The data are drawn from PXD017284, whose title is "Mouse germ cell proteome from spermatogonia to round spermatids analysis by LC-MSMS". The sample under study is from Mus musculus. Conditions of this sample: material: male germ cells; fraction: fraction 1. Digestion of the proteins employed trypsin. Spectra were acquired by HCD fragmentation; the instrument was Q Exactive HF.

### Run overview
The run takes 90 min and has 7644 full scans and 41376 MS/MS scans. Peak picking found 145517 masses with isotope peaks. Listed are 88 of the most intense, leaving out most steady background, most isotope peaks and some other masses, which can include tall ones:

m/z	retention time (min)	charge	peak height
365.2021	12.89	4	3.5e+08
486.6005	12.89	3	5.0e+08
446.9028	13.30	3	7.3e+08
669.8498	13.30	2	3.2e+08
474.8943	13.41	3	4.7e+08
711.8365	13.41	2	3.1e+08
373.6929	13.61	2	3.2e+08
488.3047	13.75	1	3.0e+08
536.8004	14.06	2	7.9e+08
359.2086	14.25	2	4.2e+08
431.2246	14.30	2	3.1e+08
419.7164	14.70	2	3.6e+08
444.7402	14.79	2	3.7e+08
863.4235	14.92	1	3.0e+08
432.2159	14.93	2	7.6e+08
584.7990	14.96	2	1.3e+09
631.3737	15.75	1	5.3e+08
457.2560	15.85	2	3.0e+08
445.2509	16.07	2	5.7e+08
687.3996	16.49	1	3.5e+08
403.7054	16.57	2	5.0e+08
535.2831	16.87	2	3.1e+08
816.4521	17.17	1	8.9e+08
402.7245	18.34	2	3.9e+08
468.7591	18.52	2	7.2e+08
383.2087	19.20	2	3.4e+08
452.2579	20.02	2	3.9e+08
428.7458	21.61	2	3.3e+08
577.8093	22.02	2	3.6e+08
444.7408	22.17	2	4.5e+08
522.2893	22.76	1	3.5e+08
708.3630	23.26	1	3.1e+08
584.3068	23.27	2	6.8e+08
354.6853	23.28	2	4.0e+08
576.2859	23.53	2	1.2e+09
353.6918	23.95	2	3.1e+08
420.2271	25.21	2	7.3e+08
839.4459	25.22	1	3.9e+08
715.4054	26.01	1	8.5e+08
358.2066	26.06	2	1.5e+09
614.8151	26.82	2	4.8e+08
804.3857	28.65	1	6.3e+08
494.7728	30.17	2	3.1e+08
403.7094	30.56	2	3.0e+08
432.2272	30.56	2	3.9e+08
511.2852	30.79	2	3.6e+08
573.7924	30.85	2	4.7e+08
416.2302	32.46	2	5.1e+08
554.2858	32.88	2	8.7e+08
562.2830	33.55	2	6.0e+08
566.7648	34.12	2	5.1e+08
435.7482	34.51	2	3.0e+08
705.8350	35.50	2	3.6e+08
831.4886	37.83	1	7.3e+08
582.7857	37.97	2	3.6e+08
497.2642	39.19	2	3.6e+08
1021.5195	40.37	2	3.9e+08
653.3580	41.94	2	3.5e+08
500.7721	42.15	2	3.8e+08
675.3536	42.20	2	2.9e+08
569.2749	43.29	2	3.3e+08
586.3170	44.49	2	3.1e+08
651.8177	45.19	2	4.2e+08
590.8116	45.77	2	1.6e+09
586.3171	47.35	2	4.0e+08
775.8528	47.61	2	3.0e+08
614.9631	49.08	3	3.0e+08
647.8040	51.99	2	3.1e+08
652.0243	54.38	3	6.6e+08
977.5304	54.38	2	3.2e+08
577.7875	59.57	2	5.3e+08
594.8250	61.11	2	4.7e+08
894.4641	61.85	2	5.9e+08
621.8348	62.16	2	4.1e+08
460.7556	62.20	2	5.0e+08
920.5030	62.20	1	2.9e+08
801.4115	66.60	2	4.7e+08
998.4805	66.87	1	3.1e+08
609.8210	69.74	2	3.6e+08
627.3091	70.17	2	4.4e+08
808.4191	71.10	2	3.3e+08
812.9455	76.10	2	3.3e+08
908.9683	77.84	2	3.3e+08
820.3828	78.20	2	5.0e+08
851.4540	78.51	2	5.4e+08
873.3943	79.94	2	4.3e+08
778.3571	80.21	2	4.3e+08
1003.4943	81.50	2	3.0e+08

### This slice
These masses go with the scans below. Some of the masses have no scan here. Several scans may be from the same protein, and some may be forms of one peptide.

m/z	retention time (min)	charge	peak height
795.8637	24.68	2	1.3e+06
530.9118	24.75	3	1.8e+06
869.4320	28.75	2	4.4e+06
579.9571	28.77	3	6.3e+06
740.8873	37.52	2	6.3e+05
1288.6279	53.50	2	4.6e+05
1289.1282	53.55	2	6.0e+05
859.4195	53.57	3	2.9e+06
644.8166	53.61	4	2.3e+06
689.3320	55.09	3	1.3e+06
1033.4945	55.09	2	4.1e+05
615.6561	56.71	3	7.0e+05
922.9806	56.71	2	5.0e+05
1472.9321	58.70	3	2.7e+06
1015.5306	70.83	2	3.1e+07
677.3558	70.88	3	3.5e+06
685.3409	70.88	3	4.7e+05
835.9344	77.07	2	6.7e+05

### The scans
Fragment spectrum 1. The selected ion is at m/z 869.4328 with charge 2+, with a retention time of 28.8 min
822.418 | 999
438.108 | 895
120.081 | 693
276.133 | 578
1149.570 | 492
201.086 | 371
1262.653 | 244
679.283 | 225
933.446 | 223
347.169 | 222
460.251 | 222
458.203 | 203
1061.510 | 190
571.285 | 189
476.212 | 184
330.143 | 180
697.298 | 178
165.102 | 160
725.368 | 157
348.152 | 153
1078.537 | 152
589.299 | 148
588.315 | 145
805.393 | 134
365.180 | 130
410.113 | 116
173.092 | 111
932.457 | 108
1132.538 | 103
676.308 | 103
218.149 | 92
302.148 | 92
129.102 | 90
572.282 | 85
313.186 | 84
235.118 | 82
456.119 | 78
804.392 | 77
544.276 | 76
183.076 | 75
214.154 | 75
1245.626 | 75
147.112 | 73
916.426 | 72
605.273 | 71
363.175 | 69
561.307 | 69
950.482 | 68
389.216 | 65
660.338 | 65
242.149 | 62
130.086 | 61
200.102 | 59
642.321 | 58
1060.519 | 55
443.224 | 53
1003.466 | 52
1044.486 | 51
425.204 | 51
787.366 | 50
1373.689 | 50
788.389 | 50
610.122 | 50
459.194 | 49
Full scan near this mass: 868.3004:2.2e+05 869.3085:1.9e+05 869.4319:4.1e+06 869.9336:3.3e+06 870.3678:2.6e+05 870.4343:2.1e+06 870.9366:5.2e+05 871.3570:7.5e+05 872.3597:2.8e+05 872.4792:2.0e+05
Matches:
#1 EAFQLAQQPHQNQAK | firm
Source protein: Non-SMC condensin I complex, subunit G (Ncapg, E9PWG6)
Peaks accounted for: 147.112: y1, 218.149: y2, 460.251: y4, 588.315: y5, 725.368: y6, 822.418: y7, 950.482: y8, 1078.537: y9, 1149.570: y10, 1262.653: y11, 201.086: b2, 348.152: b3, 476.212: b4, 589.299: b5, 660.338: b6, 788.389: b7, 129.102: y1-18, 130.086: y1-17, 443.224: y4-17, 805.393: y7-17, 933.446: y8-17, 1061.510: y9-17, 1245.626: y11-17, 1373.689: y12-17, 183.076: b2-18, 330.143: b3-18, 458.203: b4-18, 571.285: b5-18, 642.321: b6-18, 1132.538: b10-18, 787.366: b14-18(2+), 173.092: a2, 200.102: AQ internal, 214.154: QL-28 internal, 235.118: PH internal, 242.149: QL internal, 276.133: FQ internal, 313.186: QLA internal, 347.169: AFQ internal, 363.175: QPH internal, 389.216: FQL internal, 605.273: PHQNQ internal, 120.081: imm(F)

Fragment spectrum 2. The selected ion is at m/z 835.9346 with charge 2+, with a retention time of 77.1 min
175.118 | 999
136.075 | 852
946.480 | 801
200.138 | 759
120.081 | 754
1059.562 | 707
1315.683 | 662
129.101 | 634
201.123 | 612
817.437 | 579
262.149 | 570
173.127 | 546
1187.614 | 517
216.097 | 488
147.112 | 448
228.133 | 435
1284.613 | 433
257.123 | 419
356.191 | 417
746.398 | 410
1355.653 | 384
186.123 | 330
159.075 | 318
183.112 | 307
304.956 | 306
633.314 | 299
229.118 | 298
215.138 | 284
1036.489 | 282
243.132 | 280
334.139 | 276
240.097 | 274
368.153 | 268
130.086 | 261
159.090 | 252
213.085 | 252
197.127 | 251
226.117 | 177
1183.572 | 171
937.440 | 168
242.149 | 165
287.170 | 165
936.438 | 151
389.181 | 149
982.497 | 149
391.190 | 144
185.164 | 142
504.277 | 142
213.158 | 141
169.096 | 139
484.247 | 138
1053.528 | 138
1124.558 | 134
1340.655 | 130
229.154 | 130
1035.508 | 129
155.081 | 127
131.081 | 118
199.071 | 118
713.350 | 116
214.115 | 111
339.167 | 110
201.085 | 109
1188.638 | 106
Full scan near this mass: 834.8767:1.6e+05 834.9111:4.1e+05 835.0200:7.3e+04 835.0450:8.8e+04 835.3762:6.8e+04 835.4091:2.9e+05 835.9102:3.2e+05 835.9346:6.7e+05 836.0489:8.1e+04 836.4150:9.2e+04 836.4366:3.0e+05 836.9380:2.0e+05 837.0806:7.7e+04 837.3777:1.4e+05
Matches:
#1 NLQQQLEALELESR | firm
Source protein: Coiled-coil domain-containing protein 141 (Ccdc141, E9Q8Q6)
Peaks accounted for: 175.118: y1, 262.149: y2, 391.190: y3, 504.277: y4, 633.314: y5, 746.398: y6, 817.437: y7, 946.480: y8, 1059.562: y9, 1187.614: y10, 1315.683: y11, 228.133: b2, 356.191: b3, 484.247: b4, 339.167: b3-17, 200.138: a2

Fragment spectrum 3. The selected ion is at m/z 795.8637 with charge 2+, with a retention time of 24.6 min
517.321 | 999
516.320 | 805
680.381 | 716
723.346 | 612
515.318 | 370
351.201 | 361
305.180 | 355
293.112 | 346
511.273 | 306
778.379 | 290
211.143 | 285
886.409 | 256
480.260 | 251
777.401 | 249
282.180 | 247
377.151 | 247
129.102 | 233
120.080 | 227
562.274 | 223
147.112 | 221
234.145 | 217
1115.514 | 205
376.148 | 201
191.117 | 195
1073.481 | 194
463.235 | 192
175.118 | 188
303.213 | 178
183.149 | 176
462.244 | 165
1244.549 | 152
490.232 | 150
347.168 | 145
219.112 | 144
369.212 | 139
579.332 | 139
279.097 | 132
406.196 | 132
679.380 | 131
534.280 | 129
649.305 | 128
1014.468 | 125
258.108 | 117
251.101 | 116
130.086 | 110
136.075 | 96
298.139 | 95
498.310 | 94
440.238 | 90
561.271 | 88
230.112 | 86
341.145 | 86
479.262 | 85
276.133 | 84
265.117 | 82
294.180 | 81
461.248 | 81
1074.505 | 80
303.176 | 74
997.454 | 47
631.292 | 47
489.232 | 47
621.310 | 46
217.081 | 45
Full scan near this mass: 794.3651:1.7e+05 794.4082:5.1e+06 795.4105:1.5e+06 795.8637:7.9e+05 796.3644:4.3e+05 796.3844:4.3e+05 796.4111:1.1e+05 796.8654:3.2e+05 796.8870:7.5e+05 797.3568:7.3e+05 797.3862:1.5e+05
Matches:
#1 AFQETQYPDAHQR | firm
Source protein: Reproductive homeobox 10 (Rhox10, Q4TU83)
Peaks accounted for: 175.118: y1, 303.176: y2, 440.238: y3, 511.273: y4, 723.346: y6, 886.409: y7, 1014.468: y8, 1115.514: y9, 1244.549: y10, 219.112: b2, 347.168: b3, 997.454: y8-17, 191.117: a2, 376.148: YPD internal, 120.080: imm(F), 136.075: imm(Y)

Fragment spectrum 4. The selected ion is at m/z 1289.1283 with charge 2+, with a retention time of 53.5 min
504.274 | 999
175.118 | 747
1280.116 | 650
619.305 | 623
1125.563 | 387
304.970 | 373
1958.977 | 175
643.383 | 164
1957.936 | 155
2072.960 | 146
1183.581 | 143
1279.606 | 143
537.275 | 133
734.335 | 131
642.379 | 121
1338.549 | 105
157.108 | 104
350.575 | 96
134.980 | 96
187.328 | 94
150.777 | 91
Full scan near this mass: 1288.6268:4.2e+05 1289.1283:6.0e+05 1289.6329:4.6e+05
Matches:
#1 NPDRPTHLSLVSAPEVEDDSLER isolated at M+1 | tentative
Source protein: ATP-dependent RNA helicase DHX8 (Dhx8, A2A4P0), if the peptide is right
Peaks accounted for: 175.118: y1, 504.274: y4, 619.305: y5, 734.335: y6, 1125.563: y20(2+), 1957.936: b18, 2072.960: b19, 157.108: y1-18, 1279.606: parent-18(2+), 1280.116: parent-17(2+)

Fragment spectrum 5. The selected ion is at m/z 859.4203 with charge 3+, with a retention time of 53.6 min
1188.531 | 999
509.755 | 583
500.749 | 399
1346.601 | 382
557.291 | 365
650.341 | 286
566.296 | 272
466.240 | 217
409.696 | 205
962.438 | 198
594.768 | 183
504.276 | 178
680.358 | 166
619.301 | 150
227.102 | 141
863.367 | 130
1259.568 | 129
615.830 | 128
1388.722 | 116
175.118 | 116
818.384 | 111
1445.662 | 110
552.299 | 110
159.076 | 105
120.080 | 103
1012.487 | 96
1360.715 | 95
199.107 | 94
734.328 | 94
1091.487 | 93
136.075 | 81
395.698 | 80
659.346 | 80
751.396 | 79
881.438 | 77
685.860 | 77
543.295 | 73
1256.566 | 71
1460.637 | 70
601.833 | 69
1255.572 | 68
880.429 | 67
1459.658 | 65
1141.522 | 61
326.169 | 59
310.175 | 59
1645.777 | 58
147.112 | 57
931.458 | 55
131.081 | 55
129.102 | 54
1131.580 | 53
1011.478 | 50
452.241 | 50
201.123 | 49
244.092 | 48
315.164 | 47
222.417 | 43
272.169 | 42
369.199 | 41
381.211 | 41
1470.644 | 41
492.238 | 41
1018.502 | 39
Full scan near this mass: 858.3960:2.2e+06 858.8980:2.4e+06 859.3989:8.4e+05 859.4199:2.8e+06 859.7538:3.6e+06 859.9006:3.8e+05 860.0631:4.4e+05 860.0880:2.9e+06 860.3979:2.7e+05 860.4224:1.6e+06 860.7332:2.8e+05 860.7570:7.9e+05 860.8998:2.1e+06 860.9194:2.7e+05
Matches:
#1 NPDRPTHLSLVSAPEVEDDSLER | firm
Source protein: ATP-dependent RNA helicase DHX8 (Dhx8, A2A4P0)
Peaks accounted for: 175.118: y1, 504.276: y4, 619.301: y5, 734.328: y6, 863.367: y7, 962.438: y8, 1091.487: y9, 1188.531: y10, 594.768: y10(2+), 1259.568: y11, 1346.601: y12, 1445.662: y13, 1645.777: y15, 818.384: b7, 409.696: b7(2+), 466.240: b8(2+), 1018.502: b9, 509.755: b9(2+), 1131.580: b10, 566.296: b10(2+), 615.830: b11(2+), 659.346: b12(2+), 1388.722: b13, 500.749: b9-18(2+), 557.291: b10-18(2+), 650.341: b12-18(2+), 685.860: b13-18(2+), 131.081: SA-28 internal, 159.076: SA internal, 199.107: PT internal, 201.123: LS internal, 227.102: PE internal, 326.169: PEV internal

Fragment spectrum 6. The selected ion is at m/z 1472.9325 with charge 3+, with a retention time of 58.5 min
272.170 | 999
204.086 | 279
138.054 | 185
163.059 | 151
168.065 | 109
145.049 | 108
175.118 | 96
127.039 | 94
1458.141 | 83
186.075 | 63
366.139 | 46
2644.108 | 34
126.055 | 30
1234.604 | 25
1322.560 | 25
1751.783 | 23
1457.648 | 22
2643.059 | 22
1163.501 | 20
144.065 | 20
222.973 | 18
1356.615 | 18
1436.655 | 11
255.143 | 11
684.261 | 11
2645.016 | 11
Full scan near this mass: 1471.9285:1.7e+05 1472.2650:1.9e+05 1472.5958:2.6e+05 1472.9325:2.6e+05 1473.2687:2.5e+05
Matches: unknown

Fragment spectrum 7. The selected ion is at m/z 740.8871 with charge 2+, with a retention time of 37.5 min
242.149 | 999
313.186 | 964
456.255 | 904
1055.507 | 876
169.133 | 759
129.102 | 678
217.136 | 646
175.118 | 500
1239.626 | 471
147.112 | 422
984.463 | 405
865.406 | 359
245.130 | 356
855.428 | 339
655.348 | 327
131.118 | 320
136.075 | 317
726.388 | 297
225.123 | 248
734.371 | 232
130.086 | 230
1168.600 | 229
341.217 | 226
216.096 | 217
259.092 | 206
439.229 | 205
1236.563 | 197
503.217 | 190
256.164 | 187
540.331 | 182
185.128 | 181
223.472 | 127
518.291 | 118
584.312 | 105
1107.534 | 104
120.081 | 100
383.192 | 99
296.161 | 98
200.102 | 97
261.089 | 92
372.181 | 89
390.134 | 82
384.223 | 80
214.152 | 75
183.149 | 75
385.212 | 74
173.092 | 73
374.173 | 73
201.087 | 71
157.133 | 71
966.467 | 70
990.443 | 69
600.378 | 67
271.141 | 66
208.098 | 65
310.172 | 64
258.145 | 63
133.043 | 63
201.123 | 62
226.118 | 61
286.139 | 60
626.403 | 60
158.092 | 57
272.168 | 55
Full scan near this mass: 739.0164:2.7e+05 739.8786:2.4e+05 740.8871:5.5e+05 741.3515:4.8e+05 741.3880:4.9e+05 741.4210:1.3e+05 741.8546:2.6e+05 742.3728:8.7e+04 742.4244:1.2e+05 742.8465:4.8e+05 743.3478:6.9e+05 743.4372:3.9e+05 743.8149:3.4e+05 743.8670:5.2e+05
Matches:
#1 LQALAEEAAQPPSR | firm
Source protein: Rho guanine nucleotide exchange factor 16 (Arhgef16, Q3U5C8)
Peaks accounted for: 175.118: y1, 456.255: y4, 584.312: y5, 655.348: y6, 726.388: y7, 855.428: y8, 984.463: y9, 1055.507: y10, 1168.600: y11, 1239.626: y12, 242.149: b2, 313.186: b3, 158.092: y1-17, 439.229: y4-17, 966.467: y9-18, 225.123: b2-17, 296.161: b3-17, 214.152: a2, 157.133: AL-28 internal, 173.092: AE-28 internal, 185.128: AL internal, 200.102: QA internal, 201.087: AE internal, 226.118: QP internal, 256.164: ALA internal, 259.092: EE internal, 271.141: AAQ internal, 384.223: QALA internal
Probably co-isolated: LMEEIMSEKENK, 2+, precursor 740.85. Ions: 147.112: y1, 245.130: b2, 374.173: b3, 503.217: b4, 518.291: y4, 865.406: y7, 1107.534: y9

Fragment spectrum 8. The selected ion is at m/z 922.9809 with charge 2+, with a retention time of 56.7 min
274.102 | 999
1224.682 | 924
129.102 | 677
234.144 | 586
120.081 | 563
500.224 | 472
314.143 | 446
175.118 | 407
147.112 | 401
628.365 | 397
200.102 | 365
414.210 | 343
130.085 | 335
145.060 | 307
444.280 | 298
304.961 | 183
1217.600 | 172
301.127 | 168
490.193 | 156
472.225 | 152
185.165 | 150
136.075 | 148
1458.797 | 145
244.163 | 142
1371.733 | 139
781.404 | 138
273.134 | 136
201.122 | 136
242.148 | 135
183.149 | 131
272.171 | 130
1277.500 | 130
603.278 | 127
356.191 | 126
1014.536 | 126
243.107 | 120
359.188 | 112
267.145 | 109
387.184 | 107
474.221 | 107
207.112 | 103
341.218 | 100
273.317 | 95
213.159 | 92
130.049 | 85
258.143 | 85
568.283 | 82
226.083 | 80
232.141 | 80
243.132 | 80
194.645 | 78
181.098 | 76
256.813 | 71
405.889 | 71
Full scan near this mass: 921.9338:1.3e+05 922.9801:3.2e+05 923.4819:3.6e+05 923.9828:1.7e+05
Matches:
#1 SGEISFPIKEEPSPISK | firm
Source protein: Myocardin-related transcription factor B (Mrtfb, P59759)
Peaks accounted for: 147.112: y1, 234.144: y2, 444.280: y4, 628.365: y6, 1014.536: y9, 1224.682: y11, 1371.733: y12, 1458.797: y13, 145.060: b2, 274.102: b3, 387.184: b4, 474.221: b5, 1217.600: b11, 129.102: y1-18, 130.085: y1-17, 603.278: b6-18, 359.188: a4, 201.122: IS internal, 243.132: EI internal, 258.143: KE internal, 120.081: imm(F)

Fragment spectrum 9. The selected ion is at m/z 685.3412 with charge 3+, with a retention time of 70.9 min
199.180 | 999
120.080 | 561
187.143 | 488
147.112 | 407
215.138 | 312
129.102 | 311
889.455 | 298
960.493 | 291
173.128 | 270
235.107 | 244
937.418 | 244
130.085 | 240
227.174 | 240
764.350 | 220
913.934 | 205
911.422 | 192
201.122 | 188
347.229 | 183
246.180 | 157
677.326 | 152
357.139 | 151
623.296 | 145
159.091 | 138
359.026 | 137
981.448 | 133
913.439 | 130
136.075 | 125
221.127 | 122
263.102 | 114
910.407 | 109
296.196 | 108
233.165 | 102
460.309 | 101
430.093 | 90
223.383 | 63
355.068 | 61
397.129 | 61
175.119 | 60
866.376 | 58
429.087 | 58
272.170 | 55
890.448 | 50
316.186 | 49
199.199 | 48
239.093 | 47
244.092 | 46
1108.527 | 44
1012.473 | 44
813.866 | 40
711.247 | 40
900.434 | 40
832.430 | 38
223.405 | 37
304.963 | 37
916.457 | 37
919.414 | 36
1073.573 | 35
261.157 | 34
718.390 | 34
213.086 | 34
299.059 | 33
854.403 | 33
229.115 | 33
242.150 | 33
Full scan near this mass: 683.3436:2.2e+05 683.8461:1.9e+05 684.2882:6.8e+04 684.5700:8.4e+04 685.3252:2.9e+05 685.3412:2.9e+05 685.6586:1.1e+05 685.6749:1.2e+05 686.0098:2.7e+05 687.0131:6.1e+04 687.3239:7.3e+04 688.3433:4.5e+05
Matches:
#1 LISLTDENALAGNEELTVK + an aluminium ion in place of three protons (+23.958 Da) (site open) | good
Source protein: Endoplasmin (Hsp90b1, P08113)
Peaks accounted for: 147.112: y1, 246.180: y2, 347.229: y3, 460.309: y4, 718.390: y6, 832.430: y7, 889.455: y8, 960.493: y9, 1073.573: y10, 227.174: b2, 910.407: b8, 981.448: b9, 129.102: y1-18, 130.085: y1-17, 296.196: b3-18, 199.180: a2, 242.150: LAG internal

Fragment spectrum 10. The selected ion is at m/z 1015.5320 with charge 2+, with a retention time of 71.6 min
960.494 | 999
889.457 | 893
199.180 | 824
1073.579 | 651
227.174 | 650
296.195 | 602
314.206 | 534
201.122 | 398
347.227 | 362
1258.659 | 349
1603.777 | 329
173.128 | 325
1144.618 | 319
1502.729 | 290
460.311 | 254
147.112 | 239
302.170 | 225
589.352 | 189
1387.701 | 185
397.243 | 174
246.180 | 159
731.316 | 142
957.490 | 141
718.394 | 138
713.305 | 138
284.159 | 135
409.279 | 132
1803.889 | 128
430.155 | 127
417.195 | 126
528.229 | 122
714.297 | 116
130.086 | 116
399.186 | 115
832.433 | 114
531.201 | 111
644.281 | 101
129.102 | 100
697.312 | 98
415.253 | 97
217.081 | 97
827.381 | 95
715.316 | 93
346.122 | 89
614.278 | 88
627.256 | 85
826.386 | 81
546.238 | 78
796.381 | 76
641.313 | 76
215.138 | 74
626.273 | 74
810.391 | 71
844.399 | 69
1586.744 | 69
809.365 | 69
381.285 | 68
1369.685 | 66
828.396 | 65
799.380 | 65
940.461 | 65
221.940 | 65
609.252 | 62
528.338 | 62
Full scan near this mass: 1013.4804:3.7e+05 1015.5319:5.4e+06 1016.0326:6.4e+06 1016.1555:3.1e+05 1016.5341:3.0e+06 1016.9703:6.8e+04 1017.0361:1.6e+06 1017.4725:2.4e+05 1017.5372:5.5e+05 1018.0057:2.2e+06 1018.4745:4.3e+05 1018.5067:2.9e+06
Relative to scan 9, the neutral mass is about 23.95 Da lighter. Recurring here: that scan's y2, y3, y4, y6, y7, y8, y9 and y10. Moved by the same mass: scan 9's b9 to 957.490.
Matches:
#1 LISLTDENALAGNEELTVK | firm
Source protein: Endoplasmin (Hsp90b1, P08113)
Peaks accounted for: 147.112: y1, 246.180: y2, 347.227: y3, 460.311: y4, 589.352: y5, 718.394: y6, 832.433: y7, 889.457: y8, 960.494: y9, 1073.579: y10, 1144.618: y11, 1258.659: y12, 1387.701: y13, 1502.729: y14, 1603.777: y15, 1803.889: y17, 227.174: b2, 314.206: b3, 528.338: b5, 957.490: b9, 129.102: y1-18, 130.086: y1-17, 1369.685: y13-18, 1586.744: y15-17, 296.195: b3-18, 409.279: b4-18, 940.461: b9-17, 199.180: a2, 173.128: IS-28 internal, 201.122: IS internal, 215.138: LT internal, 217.081: TD internal, 284.159: SLT-18 internal, 302.170: SLT internal, 346.122: TDE internal, 415.253: ISLT internal, 417.195: SLTD internal, 430.155: DENA internal

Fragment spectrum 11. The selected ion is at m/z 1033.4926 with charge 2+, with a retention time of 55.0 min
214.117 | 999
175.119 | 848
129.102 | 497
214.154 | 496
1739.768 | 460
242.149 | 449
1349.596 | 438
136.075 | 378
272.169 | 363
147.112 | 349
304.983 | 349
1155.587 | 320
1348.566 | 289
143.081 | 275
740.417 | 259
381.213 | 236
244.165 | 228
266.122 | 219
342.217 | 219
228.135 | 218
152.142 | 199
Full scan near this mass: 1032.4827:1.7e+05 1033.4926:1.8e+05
Matches:
#1 AAALGGPEDESGAAEAHFLPR | good
Source protein: Male-specific lethal 1 homolog (Msl1, Q6PDM1)
Peaks accounted for: 175.119: y1, 272.169: y2, 740.417: y6, 1155.587: y11, 1739.768: y17, 143.081: b2, 214.117: b3, 228.135: LGG internal, 242.149: ALG internal

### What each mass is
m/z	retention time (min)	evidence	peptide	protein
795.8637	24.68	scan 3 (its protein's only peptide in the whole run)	AFQETQYPDAHQR	Rhox10 (rests on one peptide)
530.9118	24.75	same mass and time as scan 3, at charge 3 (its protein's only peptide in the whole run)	AFQETQYPDAHQR	Rhox10 (rests on one peptide)
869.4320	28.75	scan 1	EAFQLAQQPHQNQAK	Ncapg
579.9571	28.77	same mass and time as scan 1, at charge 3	EAFQLAQQPHQNQAK	Ncapg
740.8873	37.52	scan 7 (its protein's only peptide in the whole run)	LQALAEEAAQPPSR	Arhgef16 (rests on one peptide)
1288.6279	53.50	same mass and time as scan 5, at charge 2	NPDRPTHLSLVSAPEVEDDSLER	Dhx8
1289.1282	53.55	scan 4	NPDRPTHLSLVSAPEVEDDSLER isolated at M+1 (uncertain)	Dhx8, if the peptide is right
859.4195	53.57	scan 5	NPDRPTHLSLVSAPEVEDDSLER	Dhx8
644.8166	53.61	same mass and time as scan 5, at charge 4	NPDRPTHLSLVSAPEVEDDSLER	Dhx8
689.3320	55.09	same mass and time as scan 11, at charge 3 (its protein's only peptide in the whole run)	AAALGGPEDESGAAEAHFLPR	Msl1 (rests on one peptide)
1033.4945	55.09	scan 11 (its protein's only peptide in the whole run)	AAALGGPEDESGAAEAHFLPR	Msl1 (rests on one peptide)
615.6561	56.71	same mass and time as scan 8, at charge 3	SGEISFPIKEEPSPISK	Mrtfb
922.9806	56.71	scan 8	SGEISFPIKEEPSPISK	Mrtfb
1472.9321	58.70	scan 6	unassigned	-
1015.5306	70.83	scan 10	LISLTDENALAGNEELTVK	Hsp90b1
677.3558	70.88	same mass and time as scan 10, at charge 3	LISLTDENALAGNEELTVK	Hsp90b1
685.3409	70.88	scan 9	LISLTDENALAGNEELTVK, carrying an aluminium ion in place of three protons (+23.958 Da) at an undetermined site	Hsp90b1
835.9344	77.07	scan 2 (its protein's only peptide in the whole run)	NLQQQLEALELESR	Ccdc141 (rests on one peptide)